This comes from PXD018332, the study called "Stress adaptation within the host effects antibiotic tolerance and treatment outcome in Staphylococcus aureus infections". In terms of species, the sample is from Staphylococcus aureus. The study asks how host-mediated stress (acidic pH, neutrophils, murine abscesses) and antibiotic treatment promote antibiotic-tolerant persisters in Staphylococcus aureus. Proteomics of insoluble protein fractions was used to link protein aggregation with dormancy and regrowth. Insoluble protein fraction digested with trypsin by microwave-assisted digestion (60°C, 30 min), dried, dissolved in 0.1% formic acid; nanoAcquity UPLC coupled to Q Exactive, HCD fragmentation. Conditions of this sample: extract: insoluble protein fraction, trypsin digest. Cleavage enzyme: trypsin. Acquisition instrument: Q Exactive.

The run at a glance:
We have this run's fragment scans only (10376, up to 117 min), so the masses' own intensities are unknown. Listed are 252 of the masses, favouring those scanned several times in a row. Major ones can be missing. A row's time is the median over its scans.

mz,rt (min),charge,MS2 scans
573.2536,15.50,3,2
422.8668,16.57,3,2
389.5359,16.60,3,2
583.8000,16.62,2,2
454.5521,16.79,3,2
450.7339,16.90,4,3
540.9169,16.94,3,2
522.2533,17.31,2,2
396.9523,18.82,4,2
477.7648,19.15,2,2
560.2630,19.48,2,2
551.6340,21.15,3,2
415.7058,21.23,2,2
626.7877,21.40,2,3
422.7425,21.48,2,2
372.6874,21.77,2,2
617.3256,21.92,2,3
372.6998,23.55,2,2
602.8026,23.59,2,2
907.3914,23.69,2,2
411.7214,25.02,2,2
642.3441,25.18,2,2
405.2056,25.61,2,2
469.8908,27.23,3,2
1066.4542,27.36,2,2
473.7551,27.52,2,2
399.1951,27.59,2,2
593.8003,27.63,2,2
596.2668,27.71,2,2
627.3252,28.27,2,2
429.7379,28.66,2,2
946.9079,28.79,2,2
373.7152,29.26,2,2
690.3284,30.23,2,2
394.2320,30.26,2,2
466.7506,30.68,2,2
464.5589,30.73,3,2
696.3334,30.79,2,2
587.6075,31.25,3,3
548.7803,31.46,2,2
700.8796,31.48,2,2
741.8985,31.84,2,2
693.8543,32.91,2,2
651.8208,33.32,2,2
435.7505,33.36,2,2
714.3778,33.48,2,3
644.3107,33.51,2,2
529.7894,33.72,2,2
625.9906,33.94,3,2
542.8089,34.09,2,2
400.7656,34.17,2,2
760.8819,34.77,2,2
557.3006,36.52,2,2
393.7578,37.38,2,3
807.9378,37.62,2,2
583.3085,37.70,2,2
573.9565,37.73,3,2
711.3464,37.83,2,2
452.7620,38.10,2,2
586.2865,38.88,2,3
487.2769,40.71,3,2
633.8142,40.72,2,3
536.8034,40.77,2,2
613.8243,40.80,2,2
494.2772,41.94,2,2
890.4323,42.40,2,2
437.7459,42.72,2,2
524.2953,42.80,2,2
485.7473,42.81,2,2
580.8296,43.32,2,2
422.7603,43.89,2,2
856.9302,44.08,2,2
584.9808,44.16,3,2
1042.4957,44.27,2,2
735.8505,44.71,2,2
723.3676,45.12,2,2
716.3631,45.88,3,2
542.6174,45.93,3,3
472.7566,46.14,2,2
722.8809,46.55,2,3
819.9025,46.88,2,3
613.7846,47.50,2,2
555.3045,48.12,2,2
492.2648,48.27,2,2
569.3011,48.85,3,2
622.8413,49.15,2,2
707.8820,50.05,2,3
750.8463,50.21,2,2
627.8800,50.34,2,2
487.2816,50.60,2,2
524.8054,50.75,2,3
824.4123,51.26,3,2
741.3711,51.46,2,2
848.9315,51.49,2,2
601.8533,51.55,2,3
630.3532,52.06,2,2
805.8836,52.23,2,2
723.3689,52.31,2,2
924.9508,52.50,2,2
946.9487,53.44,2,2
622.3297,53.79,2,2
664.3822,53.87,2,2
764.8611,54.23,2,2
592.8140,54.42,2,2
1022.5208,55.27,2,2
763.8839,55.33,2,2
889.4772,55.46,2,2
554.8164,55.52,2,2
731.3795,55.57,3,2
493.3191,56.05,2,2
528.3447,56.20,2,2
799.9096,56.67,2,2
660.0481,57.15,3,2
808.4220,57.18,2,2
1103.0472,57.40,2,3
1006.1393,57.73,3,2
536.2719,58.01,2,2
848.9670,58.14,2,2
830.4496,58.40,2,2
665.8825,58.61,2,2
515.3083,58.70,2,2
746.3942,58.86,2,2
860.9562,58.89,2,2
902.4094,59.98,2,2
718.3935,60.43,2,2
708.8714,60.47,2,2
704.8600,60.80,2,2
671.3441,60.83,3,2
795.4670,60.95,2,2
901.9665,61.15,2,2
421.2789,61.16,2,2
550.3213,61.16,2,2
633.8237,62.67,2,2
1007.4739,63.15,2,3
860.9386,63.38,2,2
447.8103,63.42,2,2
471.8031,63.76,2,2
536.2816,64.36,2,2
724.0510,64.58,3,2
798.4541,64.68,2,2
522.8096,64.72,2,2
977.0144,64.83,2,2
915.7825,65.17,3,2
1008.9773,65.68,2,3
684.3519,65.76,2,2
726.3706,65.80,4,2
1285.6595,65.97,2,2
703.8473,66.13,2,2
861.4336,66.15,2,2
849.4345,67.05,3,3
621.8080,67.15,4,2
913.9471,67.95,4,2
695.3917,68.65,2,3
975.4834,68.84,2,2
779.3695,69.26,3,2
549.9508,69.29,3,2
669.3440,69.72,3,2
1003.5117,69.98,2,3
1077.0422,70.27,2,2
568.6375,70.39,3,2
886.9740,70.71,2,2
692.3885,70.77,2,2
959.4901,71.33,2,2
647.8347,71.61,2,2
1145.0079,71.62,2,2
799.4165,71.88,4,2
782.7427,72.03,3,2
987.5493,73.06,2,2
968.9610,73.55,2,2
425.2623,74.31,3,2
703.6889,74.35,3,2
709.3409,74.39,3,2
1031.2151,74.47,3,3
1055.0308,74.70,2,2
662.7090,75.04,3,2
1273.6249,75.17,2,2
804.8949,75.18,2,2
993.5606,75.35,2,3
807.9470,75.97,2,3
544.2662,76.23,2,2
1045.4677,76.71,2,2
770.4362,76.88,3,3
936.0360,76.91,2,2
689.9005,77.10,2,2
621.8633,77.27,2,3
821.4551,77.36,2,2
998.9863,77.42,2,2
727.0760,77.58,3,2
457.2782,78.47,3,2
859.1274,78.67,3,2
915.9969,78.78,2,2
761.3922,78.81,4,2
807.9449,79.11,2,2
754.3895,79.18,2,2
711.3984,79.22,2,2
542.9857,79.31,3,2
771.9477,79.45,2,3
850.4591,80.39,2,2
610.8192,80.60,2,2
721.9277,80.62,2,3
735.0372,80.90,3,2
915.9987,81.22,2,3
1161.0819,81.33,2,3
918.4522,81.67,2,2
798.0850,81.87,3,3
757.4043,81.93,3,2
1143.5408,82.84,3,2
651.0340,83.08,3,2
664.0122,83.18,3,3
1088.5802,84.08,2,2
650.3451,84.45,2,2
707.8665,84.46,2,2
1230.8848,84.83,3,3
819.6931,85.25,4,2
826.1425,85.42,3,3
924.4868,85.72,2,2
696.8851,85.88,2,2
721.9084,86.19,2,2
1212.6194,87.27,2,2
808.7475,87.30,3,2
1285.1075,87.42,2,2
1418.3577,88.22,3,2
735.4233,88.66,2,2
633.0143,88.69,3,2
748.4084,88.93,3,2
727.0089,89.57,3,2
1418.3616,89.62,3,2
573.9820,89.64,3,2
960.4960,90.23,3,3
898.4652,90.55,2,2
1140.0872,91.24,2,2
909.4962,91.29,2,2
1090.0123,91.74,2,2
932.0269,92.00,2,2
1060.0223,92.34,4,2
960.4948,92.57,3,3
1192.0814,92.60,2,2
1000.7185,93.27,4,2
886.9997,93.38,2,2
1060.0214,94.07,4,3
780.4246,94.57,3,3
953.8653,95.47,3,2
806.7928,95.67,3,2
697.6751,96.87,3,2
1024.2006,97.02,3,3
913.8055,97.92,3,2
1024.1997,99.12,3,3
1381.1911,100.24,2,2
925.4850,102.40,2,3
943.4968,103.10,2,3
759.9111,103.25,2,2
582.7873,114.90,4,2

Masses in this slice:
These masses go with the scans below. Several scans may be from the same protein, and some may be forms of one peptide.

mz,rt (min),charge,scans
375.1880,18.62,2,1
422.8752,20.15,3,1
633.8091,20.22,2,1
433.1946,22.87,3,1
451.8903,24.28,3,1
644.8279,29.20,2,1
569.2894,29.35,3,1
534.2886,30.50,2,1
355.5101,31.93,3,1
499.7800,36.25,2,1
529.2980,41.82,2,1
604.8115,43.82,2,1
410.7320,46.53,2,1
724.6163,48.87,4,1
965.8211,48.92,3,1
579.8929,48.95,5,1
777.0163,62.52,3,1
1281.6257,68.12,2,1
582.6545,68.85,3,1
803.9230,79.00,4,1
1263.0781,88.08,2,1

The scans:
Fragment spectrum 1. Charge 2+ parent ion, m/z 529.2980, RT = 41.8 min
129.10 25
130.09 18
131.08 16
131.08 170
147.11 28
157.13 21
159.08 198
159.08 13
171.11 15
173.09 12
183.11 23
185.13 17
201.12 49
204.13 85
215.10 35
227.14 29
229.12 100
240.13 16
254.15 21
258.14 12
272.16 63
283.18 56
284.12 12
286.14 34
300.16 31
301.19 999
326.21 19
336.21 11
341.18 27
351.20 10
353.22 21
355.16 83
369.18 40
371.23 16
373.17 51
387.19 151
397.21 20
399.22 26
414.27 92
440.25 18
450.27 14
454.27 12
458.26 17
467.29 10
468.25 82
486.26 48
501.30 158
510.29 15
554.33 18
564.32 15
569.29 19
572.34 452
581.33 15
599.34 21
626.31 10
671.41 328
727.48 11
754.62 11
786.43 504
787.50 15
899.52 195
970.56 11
Leading candidate: SALDVASLPGK
Probability correct: 99%
From: DNA gyrase subunit B (gyrB, P0A0K8)
Marked peaks: y1 at 147.11; y2 at 204.13; y3 at 301.19; y4 at 414.27; y5 at 501.30; y6 at 572.34; y7 at 671.41; y7^2 at 336.21; y8 at 786.43; y9 at 899.52; y9^2 at 450.27; y10 at 970.56; b2 at 159.08; b3 at 272.16; b4 at 387.19; b5 at 486.26; y1-H2O at 129.10; y1-NH3 at 130.09; y3-H2O at 283.18; y6-H2O at 554.33; b3-H2O at 254.15; b4-H2O at 369.18; b5-H2O at 468.25; b7-H2O at 626.31; a2 at 131.08; a5 at 458.26; internal AL-CO at 157.13; internal VA at 171.11; internal SL-H2O at 183.11; internal AL at 185.13; internal SL at 201.12; internal DV at 215.10; internal LD at 229.12; internal VAS-H2O at 240.13; internal VAS at 258.14; internal DVA at 286.14; internal ALD at 300.16; internal VASL at 371.23; internal DVAS at 373.17; internal ALDV at 399.22

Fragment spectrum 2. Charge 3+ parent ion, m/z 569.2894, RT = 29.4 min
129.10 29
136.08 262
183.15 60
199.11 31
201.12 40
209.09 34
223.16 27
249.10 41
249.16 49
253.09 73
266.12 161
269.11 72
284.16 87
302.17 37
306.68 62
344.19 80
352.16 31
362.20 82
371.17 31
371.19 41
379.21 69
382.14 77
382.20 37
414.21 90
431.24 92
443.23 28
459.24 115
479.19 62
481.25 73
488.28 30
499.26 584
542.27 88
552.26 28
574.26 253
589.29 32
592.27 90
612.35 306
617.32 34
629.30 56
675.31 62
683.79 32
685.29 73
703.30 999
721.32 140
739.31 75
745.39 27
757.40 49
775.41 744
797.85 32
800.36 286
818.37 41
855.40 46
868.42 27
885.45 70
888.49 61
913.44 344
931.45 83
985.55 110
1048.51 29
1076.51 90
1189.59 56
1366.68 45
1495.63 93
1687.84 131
Leading candidate: EPIHDEPIYIHQSK
Probability correct: 50%
Other candidates: EPIHDEPLYIHQSK (50%)
The sequence fits with Ile and with Leu.
From: DNA gyrase subunit B (gyrB, P0A0K8)
Marked peaks, assuming the first: y3 at 362.20; y4 at 499.26; y5 at 612.35; y5^2 at 306.68; y6 at 775.41; y7 at 888.49; y8 at 985.55; y11 at 1366.68; b5 at 592.27; b6 at 721.32; b7 at 818.37; b8 at 931.45; y1-H2O at 129.10; y3-H2O at 344.19; y4-H2O at 481.25; y6-H2O at 757.40; b2-H2O at 209.09; b4-H2O at 459.24; b5-H2O at 574.26; b6-H2O at 703.30; b6-H2O^2 at 352.16; b7-H2O at 800.36; b8-H2O at 913.44; b9-H2O at 1076.51; b10-H2O at 1189.59; a2 at 199.11; internal HD at 253.09; internal HQ at 266.12; internal IHQ at 379.21; internal HDE at 382.14; internal YIH at 414.21; internal HDEP at 479.19; internal YIHQ at 542.27; Y immonium at 136.08

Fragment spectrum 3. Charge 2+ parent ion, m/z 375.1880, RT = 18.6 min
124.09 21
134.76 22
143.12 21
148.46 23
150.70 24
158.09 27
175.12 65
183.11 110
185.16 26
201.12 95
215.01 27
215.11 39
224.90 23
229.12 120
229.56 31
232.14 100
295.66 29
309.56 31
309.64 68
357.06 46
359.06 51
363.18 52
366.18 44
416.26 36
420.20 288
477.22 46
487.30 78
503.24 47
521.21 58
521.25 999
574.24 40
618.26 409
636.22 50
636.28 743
Leading candidate: EVGTTDK
Probability correct: 45%
From: DNA gyrase subunit B (gyrB, P0A0K8), if the peptide is right
Marked peaks: y3 at 363.18; y5 at 521.25; b2 at 229.12; y5-H2O at 503.24; a2 at 201.12; parent-H2O^2 at 366.18

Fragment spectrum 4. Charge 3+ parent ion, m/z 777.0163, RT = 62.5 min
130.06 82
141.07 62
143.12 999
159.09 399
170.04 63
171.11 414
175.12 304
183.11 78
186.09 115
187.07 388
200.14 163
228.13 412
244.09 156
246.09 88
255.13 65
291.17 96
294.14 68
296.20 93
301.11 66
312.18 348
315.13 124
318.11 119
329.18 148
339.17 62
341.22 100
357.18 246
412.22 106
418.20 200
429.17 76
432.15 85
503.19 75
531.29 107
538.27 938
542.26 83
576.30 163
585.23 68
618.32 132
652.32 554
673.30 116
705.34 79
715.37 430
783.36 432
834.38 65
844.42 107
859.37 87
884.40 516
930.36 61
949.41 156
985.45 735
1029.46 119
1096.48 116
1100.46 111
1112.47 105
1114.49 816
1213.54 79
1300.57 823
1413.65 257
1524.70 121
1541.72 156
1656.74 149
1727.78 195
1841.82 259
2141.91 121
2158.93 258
Leading candidate: GLGEMNADQLWETTMNPEHR
Probability correct: 99%
From: DNA gyrase subunit B (gyrB, P0A0K8)
Marked peaks: y1 at 175.12; y2 at 312.18; y4 at 538.27; y5 at 652.32; y6 at 783.36; y7 at 884.40; y8 at 985.45; y9 at 1114.49; y10 at 1300.57; y11 at 1413.65; y12 at 1541.72; y13 at 1656.74; y14 at 1727.78; y15 at 1841.82; y18 at 2158.93; b2 at 171.11; b3 at 228.13; b4 at 357.18; b7 at 673.30; b10 at 1029.46; y9-H2O at 1096.48; y12-NH3 at 1524.70; y18-NH3 at 2141.91; b4-H2O at 339.17; b6-NH3 at 585.23; a2 at 143.12; a3 at 200.14; a4 at 329.18; internal NA at 186.09; internal GE at 187.07; internal DQ at 244.09; internal MN at 246.09; internal NAD at 301.11; internal ADQ at 315.13; internal GEM at 318.11; internal NADQ at 429.17; internal GEMN at 432.15; W immonium at 159.09

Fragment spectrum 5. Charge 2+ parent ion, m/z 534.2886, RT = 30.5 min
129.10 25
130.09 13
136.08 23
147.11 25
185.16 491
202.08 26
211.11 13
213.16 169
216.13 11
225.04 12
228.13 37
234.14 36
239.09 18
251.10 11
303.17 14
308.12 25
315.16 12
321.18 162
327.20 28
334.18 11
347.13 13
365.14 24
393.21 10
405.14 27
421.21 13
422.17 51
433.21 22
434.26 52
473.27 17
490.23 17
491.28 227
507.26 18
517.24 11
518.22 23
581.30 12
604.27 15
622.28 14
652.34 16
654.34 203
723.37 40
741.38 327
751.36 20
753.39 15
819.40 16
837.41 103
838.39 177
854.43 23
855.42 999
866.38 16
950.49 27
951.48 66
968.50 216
Leading candidate: VLNSYGLSSK
Probability correct: 99%
From: DNA gyrase subunit B (gyrB, P0A0K8)
Marked peaks: y1 at 147.11; y2 at 234.14; y3 at 321.18; y4 at 434.26; y5 at 491.28; y6 at 654.34; y7 at 741.38; y8 at 855.42; y9 at 968.50; b2 at 213.16; b3 at 327.20; y1-H2O at 129.10; y1-NH3 at 130.09; y2-H2O at 216.13; y3-H2O at 303.17; y5-H2O at 473.27; y7-H2O at 723.37; y8-H2O at 837.41; y8-NH3 at 838.39; y9-H2O at 950.49; y9-NH3 at 951.48; a2 at 185.16; internal NS at 202.08; internal LN at 228.13; internal SY at 251.10; internal SYG at 308.12; internal LNS at 315.16; internal YGL at 334.18; internal NSY-H2O at 347.13; internal NSY at 365.14; internal SYGL at 421.21; internal NSYG at 422.17; Y immonium at 136.08

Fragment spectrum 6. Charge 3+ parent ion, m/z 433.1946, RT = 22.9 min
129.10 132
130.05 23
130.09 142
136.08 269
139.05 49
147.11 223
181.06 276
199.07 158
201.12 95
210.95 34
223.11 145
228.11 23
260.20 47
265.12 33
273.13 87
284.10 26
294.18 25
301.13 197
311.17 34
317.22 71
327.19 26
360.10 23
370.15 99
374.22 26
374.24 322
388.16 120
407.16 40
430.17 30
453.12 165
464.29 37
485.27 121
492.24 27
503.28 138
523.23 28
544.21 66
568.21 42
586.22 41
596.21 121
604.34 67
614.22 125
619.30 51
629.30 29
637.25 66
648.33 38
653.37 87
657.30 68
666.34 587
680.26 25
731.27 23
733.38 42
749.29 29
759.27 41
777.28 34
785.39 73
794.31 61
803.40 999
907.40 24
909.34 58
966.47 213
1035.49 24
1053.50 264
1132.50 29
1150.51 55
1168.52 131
Leading candidate: EDSYHYEGGIK
Probability correct: 99%
From: DNA gyrase subunit B (gyrB, P0A0K8)
Marked peaks: y1 at 147.11; y2 at 260.20; y3 at 317.22; y4 at 374.24; y5 at 503.28; y6 at 666.34; y7 at 803.40; y8 at 966.47; y9 at 1053.50; y10 at 1168.52; y1-H2O at 129.10; y1-NH3 at 130.09; y5-H2O at 485.27; y6-H2O at 648.33; y7-H2O at 785.39; y9-H2O at 1035.49; y10-H2O at 1150.51; b5-H2O at 614.22; b6-H2O at 777.28; internal YH-CO at 273.13; internal YH at 301.13; internal SYH-H2O at 370.15; internal SYH at 388.16; internal YEGG at 407.16; internal HYE at 430.17; Y immonium at 136.08

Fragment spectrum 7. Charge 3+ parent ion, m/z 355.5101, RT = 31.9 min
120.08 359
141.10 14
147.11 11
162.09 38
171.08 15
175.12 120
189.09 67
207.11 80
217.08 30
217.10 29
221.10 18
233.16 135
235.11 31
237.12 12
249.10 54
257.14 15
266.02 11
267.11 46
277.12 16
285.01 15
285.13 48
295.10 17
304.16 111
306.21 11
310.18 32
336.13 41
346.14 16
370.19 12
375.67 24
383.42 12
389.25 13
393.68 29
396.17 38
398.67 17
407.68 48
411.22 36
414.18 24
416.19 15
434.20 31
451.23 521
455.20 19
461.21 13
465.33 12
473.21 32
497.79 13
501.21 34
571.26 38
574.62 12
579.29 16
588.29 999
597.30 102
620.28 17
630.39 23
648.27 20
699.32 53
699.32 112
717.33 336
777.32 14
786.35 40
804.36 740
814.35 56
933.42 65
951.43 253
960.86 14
Leading candidate: LFSEHFER
Probability correct: 99%
From: DNA gyrase subunit B (gyrB, P0A0K8)
Marked peaks: y1 at 175.12; y2 at 304.16; y3 at 451.23; y4 at 588.29; y5 at 717.33; y6 at 804.36; y7 at 951.43; y3-NH3 at 434.20; y4-NH3 at 571.26; y5-H2O at 699.32; y6-H2O at 786.35; y6-H2O^2 at 393.68; y7-H2O at 933.42; a2 at 233.16; internal SE-CO at 189.09; internal FS-CO at 207.11; internal SE at 217.08; internal FS-H2O at 217.10; internal FS at 235.11; internal EH-H2O at 249.10; internal HF-CO at 257.14; internal EH at 267.11; internal FE at 277.12; internal HF at 285.13; internal EHF-H2O at 396.17; internal EHF at 414.18; internal FSEH at 501.21; F immonium at 120.08

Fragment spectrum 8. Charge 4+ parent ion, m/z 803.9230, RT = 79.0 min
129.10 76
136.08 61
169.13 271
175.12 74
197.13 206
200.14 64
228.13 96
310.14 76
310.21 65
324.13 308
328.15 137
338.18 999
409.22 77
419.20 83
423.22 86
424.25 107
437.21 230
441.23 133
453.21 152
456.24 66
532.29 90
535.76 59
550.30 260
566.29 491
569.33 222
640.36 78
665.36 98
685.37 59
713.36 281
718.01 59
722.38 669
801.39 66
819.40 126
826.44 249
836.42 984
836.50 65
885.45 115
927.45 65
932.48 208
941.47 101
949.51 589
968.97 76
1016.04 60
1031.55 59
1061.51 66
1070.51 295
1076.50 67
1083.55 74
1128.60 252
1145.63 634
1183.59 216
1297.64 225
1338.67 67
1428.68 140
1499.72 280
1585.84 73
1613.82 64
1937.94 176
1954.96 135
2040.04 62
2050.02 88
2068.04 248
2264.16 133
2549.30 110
Leading candidate: EGHILYIDEINMAKPETLPVLNGVLDYR
Probability correct: 98%
From: Uncharacterized protein SAV1409 (SAV1409, Q99U78)
Marked peaks: y1 at 175.12; y2 at 338.18; y3 at 453.21; y4 at 566.29; y5 at 665.36; y6 at 722.38; y7 at 836.42; y8 at 949.51; y10 at 1145.63; y14 at 1585.84; b3 at 324.13; b4 at 437.21; b5 at 550.30; b6 at 713.36; b7 at 826.44; b8 at 941.47; b9 at 1070.51; b9^2 at 535.76; b10 at 1183.59; b11 at 1297.64; b12 at 1428.68; b13 at 1499.72; b16^2 at 927.45; b17 at 1954.96; b18 at 2068.04; b20 at 2264.16; y7-NH3 at 819.40; y8-NH3 at 932.48; y9-NH3 at 1031.55; y10-NH3 at 1128.60; b4-H2O at 419.20; b5-H2O at 532.29; b17-NH3 at 1937.94; b17-H2O^2 at 968.97; b18-H2O at 2050.02; a4 at 409.22; a6 at 685.37; a18 at 2040.04; internal PV-CO at 169.13; internal PV at 197.13; internal AK at 200.14; internal IN at 228.13; internal PET-H2O at 310.14; internal LPV at 310.21; internal PET at 328.15; internal PVLN at 424.25; internal PETL at 441.23; internal KPET at 456.24; Y immonium at 136.08

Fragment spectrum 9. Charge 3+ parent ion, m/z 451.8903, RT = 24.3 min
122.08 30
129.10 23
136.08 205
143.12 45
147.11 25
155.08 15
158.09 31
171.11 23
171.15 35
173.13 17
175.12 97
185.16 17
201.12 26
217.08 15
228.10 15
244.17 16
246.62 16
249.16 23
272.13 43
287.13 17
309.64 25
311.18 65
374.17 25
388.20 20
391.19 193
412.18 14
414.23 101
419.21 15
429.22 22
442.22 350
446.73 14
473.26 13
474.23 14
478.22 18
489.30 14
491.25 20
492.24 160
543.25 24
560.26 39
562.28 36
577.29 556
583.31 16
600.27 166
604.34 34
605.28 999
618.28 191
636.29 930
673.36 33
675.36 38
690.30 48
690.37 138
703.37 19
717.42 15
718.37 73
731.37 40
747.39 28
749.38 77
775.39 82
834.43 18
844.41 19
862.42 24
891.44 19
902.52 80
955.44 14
Leading candidate: RPGMYIGSTSER
Probability correct: 99%
From: DNA gyrase subunit B (gyrB, P0A0K8)
Marked peaks: y1 at 175.12; y3 at 391.19; y4 at 492.24; y4^2 at 246.62; y6 at 636.29; y7 at 749.38; b3 at 311.18; b4 at 442.22; b5 at 605.28; b6 at 718.37; b7 at 775.39; b7^2 at 388.20; b8 at 862.42; y1-NH3 at 158.09; y2-NH3 at 287.13; y3-NH3 at 374.17; y4-H2O at 474.23; y6-H2O at 618.28; y6-H2O^2 at 309.64; y7-H2O at 731.37; b8-H2O at 844.41; a4 at 414.23; a5 at 577.29; a6 at 690.37; a7 at 747.39; a8 at 834.43; internal IG-CO at 143.12; internal PG at 155.08; internal IG at 171.11; internal SE at 217.08; Y immonium at 136.08

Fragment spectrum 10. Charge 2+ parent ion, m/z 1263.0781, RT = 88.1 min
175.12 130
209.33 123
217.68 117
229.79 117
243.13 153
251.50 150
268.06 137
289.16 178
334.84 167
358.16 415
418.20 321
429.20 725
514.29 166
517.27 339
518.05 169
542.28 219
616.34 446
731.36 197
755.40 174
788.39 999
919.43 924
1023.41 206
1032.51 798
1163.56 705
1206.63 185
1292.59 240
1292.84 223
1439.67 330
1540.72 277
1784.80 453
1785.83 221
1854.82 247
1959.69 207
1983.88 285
Leading candidate: LEDAIEADQTFEMLMGDVVENR
Probability correct: 99%
From: DNA gyrase subunit B (gyrB, P0A0K8)
Marked peaks: y1 at 175.12; y2 at 289.16; y3 at 418.20; y4 at 517.27; y5 at 616.34; y6 at 731.36; y7 at 788.39; y8 at 919.43; y9 at 1032.51; y10 at 1163.56; y11 at 1292.59; y12 at 1439.67; y13 at 1540.72; y16 at 1854.82; y17 at 1983.88; b2 at 243.13; b3 at 358.16; b4 at 429.20; b5 at 542.28; a5 at 514.29

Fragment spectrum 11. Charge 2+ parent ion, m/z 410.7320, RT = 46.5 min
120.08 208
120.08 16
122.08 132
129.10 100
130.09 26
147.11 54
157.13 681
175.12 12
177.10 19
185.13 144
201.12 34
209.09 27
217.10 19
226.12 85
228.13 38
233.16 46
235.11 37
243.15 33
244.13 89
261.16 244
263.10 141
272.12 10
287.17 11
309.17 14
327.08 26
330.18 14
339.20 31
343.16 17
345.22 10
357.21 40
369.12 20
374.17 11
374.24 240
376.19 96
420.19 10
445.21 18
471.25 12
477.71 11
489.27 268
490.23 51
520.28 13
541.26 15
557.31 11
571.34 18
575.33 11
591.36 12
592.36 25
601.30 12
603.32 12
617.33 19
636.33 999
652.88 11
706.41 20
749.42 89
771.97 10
Leading candidate: ALFDLNK
Probability correct: 99%
From: Uncharacterized protein SAV1409 (SAV1409, Q99U78)
Marked peaks: y1 at 147.11; y2 at 261.16; y3 at 374.24; y4 at 489.27; y5 at 636.33; y6 at 749.42; b2 at 185.13; y1-H2O at 129.10; y1-NH3 at 130.09; y2-H2O at 243.15; y2-NH3 at 244.13; y3-NH3 at 357.21; y4-H2O at 471.25; a2 at 157.13; internal LN at 228.13; internal FD-CO at 235.11; internal FD at 263.10; internal DLN at 343.16; internal LFD at 376.19; internal FDLN at 490.23; F immonium at 120.08

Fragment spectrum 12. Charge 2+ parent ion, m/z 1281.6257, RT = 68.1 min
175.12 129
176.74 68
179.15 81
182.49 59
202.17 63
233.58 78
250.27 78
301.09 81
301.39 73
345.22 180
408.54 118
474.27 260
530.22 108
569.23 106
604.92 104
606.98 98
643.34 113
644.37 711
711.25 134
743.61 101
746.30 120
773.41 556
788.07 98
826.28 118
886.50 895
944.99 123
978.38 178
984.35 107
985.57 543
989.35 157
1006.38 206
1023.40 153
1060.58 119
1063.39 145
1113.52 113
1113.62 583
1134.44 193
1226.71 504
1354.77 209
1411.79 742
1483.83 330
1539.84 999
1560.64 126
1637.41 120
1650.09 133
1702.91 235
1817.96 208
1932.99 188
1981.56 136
Leading candidate: SDVNNTDNYGAGQIQVLEGLEAVR
Probability correct: 99%
From: DNA gyrase subunit B (gyrB, P0A0K8)
Marked peaks: y1 at 175.12; y3 at 345.22; y4 at 474.27; y6 at 644.37; y7 at 773.41; y8 at 886.50; y9 at 985.57; y10 at 1113.62; y11 at 1226.71; y12 at 1354.77; y13 at 1411.79; y15 at 1539.84; y16 at 1702.91; b5 at 530.22; b7 at 746.30; b9 at 1023.40; b9-NH3 at 1006.38; b10-NH3 at 1063.39; b11-NH3 at 1134.44; b15-NH3 at 1560.64

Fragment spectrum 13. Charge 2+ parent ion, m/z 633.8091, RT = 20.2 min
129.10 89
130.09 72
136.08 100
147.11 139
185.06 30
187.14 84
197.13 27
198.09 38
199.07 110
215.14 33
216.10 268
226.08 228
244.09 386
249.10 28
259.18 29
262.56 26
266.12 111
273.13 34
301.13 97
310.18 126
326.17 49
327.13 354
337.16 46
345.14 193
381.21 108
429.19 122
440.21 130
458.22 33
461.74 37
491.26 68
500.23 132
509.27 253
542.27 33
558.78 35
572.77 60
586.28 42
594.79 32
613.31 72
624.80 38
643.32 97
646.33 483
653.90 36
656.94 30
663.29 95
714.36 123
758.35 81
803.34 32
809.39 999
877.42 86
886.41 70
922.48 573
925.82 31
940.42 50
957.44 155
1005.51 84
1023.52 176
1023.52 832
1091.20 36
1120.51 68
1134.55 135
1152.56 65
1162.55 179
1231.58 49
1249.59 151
Leading candidate: NETIYHQAYK
Probability correct: 99%
From: DNA gyrase subunit B (gyrB, P0A0K8)
Marked peaks: y1 at 147.11; y2 at 310.18; y3 at 381.21; y4 at 509.27; y5 at 646.33; y6 at 809.39; y7 at 922.48; y7^2 at 461.74; y8 at 1023.52; y9 at 1152.56; b2 at 244.09; b3 at 345.14; b4 at 458.22; b6 at 758.35; b7 at 886.41; b8 at 957.44; b9 at 1120.51; y1-H2O at 129.10; y1-NH3 at 130.09; y4-H2O at 491.26; y8-H2O at 1005.51; y9-H2O at 1134.55; b2-H2O at 226.08; b3-H2O at 327.13; b4-H2O at 440.21; b8-NH3 at 940.42; a2 at 216.10; parent-H2O^2 at 624.80; internal TI-CO at 187.14; internal TI-H2O at 197.13; internal TI at 215.14; internal HQ at 266.12; internal YH-CO at 273.13; internal YH at 301.13; internal HQA at 337.16; internal YHQ at 429.19; internal YHQA at 500.23; internal IYHQ at 542.27; Y immonium at 136.08

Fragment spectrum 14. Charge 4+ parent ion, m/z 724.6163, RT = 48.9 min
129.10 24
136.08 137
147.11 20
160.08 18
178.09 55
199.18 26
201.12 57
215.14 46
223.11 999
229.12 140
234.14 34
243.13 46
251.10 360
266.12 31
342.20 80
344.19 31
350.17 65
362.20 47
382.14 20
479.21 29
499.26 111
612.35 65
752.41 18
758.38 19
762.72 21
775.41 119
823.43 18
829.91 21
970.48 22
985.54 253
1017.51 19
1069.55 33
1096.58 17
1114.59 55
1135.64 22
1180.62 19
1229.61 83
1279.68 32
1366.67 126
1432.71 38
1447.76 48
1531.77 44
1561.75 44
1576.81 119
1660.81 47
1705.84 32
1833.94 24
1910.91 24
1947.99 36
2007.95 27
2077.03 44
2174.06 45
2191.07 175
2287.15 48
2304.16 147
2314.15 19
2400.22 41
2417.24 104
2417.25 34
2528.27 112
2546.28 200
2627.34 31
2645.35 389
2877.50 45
Leading candidate: SYVELLNENKEPIHDEPIYIHQSK
Probability correct: 50%
Other candidates: SYVELLNENKEPIHDEPLYIHQSK (50%)
The sequence fits with Ile and with Leu.
From: DNA gyrase subunit B (gyrB, P0A0K8)
Marked peaks, assuming the first: y1 at 147.11; y2 at 234.14; y3 at 362.20; y4 at 499.26; y5 at 612.35; y6 at 775.41; y8 at 985.54; y9 at 1114.59; y10 at 1229.61; y11 at 1366.67; y13 at 1576.81; y14 at 1705.84; y15 at 1833.94; y16 at 1947.99; y17 at 2077.03; y18 at 2191.07; y19 at 2304.16; y20 at 2417.25; y21 at 2546.28; y22 at 2645.35; b2 at 251.10; b3 at 350.17; b4 at 479.21; b16 at 1910.91; b17 at 2007.95; y1-H2O at 129.10; y3-H2O at 344.19; y6-NH3 at 758.38; y9-H2O at 1096.58; y18-NH3 at 2174.06; y19-NH3 at 2287.15; y20-NH3 at 2400.22; y21-H2O at 2528.27; y22-H2O at 2627.34; a2 at 223.11; internal VE-CO at 201.12; internal EL-CO at 215.14; internal VE at 229.12; internal EL at 243.13; internal HQ at 266.12; internal VEL at 342.20; internal HDE at 382.14; internal PIYIHQ at 752.41; Y immonium at 136.08

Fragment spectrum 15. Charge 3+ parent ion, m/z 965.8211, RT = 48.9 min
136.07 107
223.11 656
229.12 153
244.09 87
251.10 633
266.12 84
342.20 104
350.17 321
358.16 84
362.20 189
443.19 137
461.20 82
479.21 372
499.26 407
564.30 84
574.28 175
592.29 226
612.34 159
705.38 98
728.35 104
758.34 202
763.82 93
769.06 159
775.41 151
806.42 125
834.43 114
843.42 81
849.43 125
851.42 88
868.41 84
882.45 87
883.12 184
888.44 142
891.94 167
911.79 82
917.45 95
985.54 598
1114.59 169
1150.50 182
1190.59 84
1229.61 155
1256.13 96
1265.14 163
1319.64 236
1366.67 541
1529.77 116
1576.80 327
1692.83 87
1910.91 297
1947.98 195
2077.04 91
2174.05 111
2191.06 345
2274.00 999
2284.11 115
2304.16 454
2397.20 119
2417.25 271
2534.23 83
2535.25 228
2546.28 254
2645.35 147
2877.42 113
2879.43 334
Leading candidate: SYVELLNENKEPIHDEPIYIHQSK
Probability correct: 50%
Other candidates: SYVELLNENKEPIHDEPLYIHQSK (50%)
The sequence fits with Ile and with Leu.
From: DNA gyrase subunit B (gyrB, P0A0K8)
Marked peaks, assuming the first: y3 at 362.20; y4 at 499.26; y5 at 612.34; y6 at 775.41; y8 at 985.54; y9 at 1114.59; y10 at 1229.61; y11 at 1366.67; y13 at 1576.80; y16 at 1947.98; y17 at 2077.04; y18 at 2191.06; y19 at 2304.16; y20 at 2417.25; y21 at 2546.28; y21^3 at 849.43; y22 at 2645.35; y22^3 at 882.45; b2 at 251.10; b3 at 350.17; b4 at 479.21; b5 at 592.29; b6 at 705.38; b10 at 1190.59; b11 at 1319.64; b13 at 1529.77; b16 at 1910.91; b19 at 2284.11; b20 at 2397.20; b21 at 2534.23; y18-NH3 at 2174.05; y21-NH3^2 at 1265.14; b4-H2O at 461.20; b5-H2O at 574.28; a2 at 223.11; a5 at 564.30; internal VE at 229.12; internal NE at 244.09; internal HQ at 266.12; internal VEL at 342.20; Y immonium at 136.07; b21 isotope at 2535.25

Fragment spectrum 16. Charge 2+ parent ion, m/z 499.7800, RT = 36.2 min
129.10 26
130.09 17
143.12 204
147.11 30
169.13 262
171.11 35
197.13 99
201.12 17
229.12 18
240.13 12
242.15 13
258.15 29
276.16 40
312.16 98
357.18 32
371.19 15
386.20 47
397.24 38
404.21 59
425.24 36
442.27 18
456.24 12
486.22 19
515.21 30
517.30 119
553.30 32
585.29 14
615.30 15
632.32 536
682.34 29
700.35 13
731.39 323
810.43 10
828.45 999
Leading candidate: GIPVDIQEK
Probability correct: 99%
From: DNA gyrase subunit B (gyrB, P0A0K8)
Marked peaks: y1 at 147.11; y2 at 276.16; y3 at 404.21; y4 at 517.30; y5 at 632.32; y6 at 731.39; y7 at 828.45; b2 at 171.11; y1-H2O at 129.10; y1-NH3 at 130.09; y2-H2O at 258.15; y3-H2O at 386.20; y5-NH3 at 615.30; y7-H2O at 810.43; a2 at 143.12; internal PV-CO at 169.13; internal PV at 197.13; internal DI-CO at 201.12; internal DI at 229.12; internal IQ at 242.15; internal PVD at 312.16; internal DIQ at 357.18; internal IQE at 371.19; internal IPVD at 425.24; internal VDIQ at 456.24; internal DIQE at 486.22; internal PVDIQ at 553.30; internal PVDIQE at 682.34

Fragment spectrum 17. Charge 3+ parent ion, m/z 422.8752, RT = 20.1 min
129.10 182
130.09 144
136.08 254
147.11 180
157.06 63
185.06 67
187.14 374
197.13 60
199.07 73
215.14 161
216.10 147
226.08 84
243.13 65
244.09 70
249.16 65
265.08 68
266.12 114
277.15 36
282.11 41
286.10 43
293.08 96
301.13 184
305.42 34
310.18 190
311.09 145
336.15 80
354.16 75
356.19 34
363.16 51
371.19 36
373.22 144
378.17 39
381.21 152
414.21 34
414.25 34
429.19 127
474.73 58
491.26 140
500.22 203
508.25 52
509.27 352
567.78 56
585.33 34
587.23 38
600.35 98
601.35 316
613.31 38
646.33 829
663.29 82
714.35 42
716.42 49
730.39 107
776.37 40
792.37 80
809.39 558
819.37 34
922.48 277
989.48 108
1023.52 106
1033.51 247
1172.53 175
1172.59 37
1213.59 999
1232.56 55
The same neutral mass as scan 13, at another charge and at about the same time. Recurring here: scan 13's y1, y2, y3, y4, y5, y6, y7 and y8.
Leading candidate: NETIYHQAYK
Probability correct: 99%
From: DNA gyrase subunit B (gyrB, P0A0K8)
Marked peaks: y1 at 147.11; y2 at 310.18; y3 at 381.21; y4 at 509.27; y5 at 646.33; y6 at 809.39; y7 at 922.48; y8 at 1023.52; b2 at 244.09; y1-H2O at 129.10; y1-NH3 at 130.09; y4-H2O at 491.26; y6-NH3 at 792.37; y9-H2O^2 at 567.78; b2-H2O at 226.08; a2 at 216.10; internal QAY at 363.16; internal IYH at 414.21; internal YHQ at 429.19; internal YHQA at 500.22; Y immonium at 136.08

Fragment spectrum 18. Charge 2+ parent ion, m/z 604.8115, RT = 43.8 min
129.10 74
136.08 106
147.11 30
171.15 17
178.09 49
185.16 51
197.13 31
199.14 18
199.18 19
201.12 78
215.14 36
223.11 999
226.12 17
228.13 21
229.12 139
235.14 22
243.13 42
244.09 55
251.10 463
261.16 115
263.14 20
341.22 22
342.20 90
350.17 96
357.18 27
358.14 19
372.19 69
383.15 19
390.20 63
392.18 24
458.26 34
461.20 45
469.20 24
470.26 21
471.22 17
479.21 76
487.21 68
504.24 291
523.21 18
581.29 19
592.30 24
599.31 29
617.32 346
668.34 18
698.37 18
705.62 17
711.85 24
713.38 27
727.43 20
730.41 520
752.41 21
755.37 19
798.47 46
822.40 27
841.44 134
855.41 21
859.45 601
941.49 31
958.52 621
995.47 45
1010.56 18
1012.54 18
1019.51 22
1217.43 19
Leading candidate: SYVELLNENK
Probability correct: 99%
From: DNA gyrase subunit B (gyrB, P0A0K8)
Marked peaks: y1 at 147.11; y2 at 261.16; y3 at 390.20; y4 at 504.24; y5 at 617.32; y6 at 730.41; y7 at 859.45; y8 at 958.52; b2 at 251.10; b3 at 350.17; b4 at 479.21; b5 at 592.30; y1-H2O at 129.10; y3-H2O at 372.19; y4-NH3 at 487.21; y5-H2O at 599.31; y6-NH3 at 713.38; y7-H2O at 841.44; y8-NH3 at 941.49; b4-H2O at 461.20; a2 at 223.11; internal VE-CO at 201.12; internal EL-CO at 215.14; internal LN at 228.13; internal VE at 229.12; internal YV-CO at 235.14; internal EL at 243.13; internal NE at 244.09; internal YV at 263.14; internal LLN at 341.22; internal VEL at 342.20; internal LNE at 357.18; internal NEN at 358.14; internal YVE at 392.18; internal ELLN at 470.26; internal LNEN at 471.22; Y immonium at 136.08

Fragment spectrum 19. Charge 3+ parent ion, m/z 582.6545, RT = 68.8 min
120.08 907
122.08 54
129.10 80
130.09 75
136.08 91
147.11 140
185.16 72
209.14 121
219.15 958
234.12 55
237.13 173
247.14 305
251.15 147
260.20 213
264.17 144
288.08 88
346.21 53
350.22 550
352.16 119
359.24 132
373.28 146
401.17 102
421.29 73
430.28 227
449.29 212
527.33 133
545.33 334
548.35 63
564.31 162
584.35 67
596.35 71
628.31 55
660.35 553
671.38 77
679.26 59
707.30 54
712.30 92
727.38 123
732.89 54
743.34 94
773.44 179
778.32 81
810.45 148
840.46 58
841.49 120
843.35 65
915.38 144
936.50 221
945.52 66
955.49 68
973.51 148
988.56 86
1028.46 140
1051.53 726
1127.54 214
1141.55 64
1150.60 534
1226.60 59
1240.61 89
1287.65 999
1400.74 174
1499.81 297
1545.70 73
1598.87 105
Leading candidate: FVVIHVDYIDGDILK
Probability correct: 99%
From: Uncharacterized protein SAV1409 (SAV1409, Q99U78)
Marked peaks: y1 at 147.11; y2 at 260.20; y3 at 373.28; y5 at 545.33; y6 at 660.35; y7 at 773.44; y8 at 936.50; y9 at 1051.53; y10 at 1150.60; y11 at 1287.65; y12 at 1400.74; y13 at 1499.81; y14 at 1598.87; b2 at 247.14; b3 at 346.21; b5 at 596.35; b7 at 810.45; b8 at 973.51; y1-H2O at 129.10; y1-NH3 at 130.09; a2 at 219.15; a8 at 945.52; internal HV-CO at 209.14; internal HV at 237.13; internal IH at 251.15; internal DGD at 288.08; internal VIH at 350.22; internal HVD at 352.16; internal IDGD at 401.17; internal VVIH at 449.29; F immonium at 120.08; Y immonium at 136.08

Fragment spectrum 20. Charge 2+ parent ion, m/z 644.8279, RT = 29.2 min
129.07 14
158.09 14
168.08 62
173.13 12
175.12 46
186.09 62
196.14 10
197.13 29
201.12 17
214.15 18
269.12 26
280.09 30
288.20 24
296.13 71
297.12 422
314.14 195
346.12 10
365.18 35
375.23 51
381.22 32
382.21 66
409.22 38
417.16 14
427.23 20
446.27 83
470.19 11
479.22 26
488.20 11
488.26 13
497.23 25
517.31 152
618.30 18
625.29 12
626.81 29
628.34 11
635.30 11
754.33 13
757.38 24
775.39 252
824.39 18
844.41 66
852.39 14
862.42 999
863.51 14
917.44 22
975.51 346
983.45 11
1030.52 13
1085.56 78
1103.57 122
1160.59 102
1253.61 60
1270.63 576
Leading candidate: QGQISEEAASIR
Probability correct: 99%
From: Uncharacterized protein SAV1409 (SAV1409, Q99U78)
Marked peaks: y1 at 175.12; y2 at 288.20; y3 at 375.23; y4 at 446.27; y5 at 517.31; y7 at 775.39; y8 at 862.42; y9 at 975.51; y9^2 at 488.26; y10 at 1103.57; y11 at 1160.59; b2 at 186.09; b3 at 314.14; b4 at 427.23; y6-H2O at 628.34; y7-H2O at 757.38; y8-H2O at 844.41; y10-H2O at 1085.56; b2-H2O at 168.08; b3-H2O at 296.13; b3-NH3 at 297.12; b4-H2O at 409.22; b5-NH3 at 497.23; b6-H2O at 625.29; b7-H2O at 754.33; b10-H2O at 983.45; a2 at 158.09; internal IS-CO at 173.13; internal IS at 201.12; internal SEE at 346.12; internal SEEA at 417.16

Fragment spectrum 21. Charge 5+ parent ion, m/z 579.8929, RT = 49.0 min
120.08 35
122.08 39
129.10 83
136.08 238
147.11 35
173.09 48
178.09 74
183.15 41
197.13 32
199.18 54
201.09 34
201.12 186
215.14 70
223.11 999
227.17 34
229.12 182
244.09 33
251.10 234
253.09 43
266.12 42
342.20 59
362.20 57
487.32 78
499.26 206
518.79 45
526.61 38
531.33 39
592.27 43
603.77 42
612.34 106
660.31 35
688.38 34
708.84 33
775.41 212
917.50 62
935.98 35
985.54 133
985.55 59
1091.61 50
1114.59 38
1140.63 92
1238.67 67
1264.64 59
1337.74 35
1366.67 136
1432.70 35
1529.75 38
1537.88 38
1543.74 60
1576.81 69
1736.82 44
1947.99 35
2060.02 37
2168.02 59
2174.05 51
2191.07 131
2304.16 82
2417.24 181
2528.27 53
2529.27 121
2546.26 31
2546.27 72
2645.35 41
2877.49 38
Leading candidate: SYVELLNENKEPIHDEPIYIHQSK
Probability correct: 45%
Other candidates: SYVELLNENKEPIHDEPLYIHQSK (45%)
The sequence fits with Ile and with Leu.
From: DNA gyrase subunit B (gyrB, P0A0K8)
Marked peaks, assuming the first: y1 at 147.11; y3 at 362.20; y4 at 499.26; y5 at 612.34; y6 at 775.41; y8 at 985.55; y9 at 1114.59; y11 at 1366.67; y13 at 1576.81; y16 at 1947.99; y18 at 2191.07; y19 at 2304.16; y20 at 2417.24; y21 at 2546.27; y22 at 2645.35; b2 at 251.10; y1-H2O at 129.10; y3-NH3^2 at 173.09; y18-NH3 at 2174.05; y21-H2O at 2528.27; y21-NH3 at 2529.27; y21-H2O^2 at 1264.64; a2 at 223.11; internal LL-CO at 199.18; internal VE-CO at 201.12; internal LL at 227.17; internal VE at 229.12; internal NE at 244.09; internal HD at 253.09; internal HQ at 266.12; internal VEL at 342.20; internal PIHDE at 592.27; Y immonium at 136.08

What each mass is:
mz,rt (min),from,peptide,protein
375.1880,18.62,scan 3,EVGTTDK (only a guess),"gyrB, if the peptide is right"
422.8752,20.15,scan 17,NETIYHQAYK,gyrB
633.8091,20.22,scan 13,NETIYHQAYK,gyrB
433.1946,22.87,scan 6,EDSYHYEGGIK,gyrB
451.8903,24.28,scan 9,RPGMYIGSTSER,gyrB
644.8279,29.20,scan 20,QGQISEEAASIR,SAV1409
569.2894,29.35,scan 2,EPIHDEPIYIHQSK (I or L uncertain),gyrB
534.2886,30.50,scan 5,VLNSYGLSSK,gyrB
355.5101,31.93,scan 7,LFSEHFER,gyrB
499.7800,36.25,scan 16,GIPVDIQEK,gyrB
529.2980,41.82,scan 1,SALDVASLPGK,gyrB
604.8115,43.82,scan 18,SYVELLNENK,gyrB
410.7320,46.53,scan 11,ALFDLNK,SAV1409
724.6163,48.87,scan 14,SYVELLNENKEPIHDEPIYIHQSK (I or L uncertain),gyrB
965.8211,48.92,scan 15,SYVELLNENKEPIHDEPIYIHQSK (I or L uncertain),gyrB
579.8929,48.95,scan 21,SYVELLNENKEPIHDEPIYIHQSK (I or L uncertain),gyrB
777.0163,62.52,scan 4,GLGEMNADQLWETTMNPEHR,gyrB
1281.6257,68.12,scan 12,SDVNNTDNYGAGQIQVLEGLEAVR,gyrB
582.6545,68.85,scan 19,FVVIHVDYIDGDILK,SAV1409
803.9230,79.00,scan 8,EGHILYIDEINMAKPETLPVLNGVLDYR,SAV1409
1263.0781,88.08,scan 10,LEDAIEADQTFEMLMGDVVENR,gyrB

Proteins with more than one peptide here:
- Scans 1, 2, 4, 5, 6, 7, 9, 10, 12, 13, 14, 15, 16, 17, 18 and 21: 13 peptides of DNA gyrase subunit B (gyrB, P0A0K8). These scans cover residues 6-29, 31-42, 85-93, 145-154, 224-258, 303-312, 363-370, 407-417, 582-601 and 608-629 of its 644 residues. Scan 3 may belong here too.
- Scans 8, 11, 19 and 20: 4 peptides of Uncharacterized protein SAV1409 (SAV1409, Q99U78). These scans cover residues 19-25, 95-122, 164-178 and 209-220 of its 263 residues.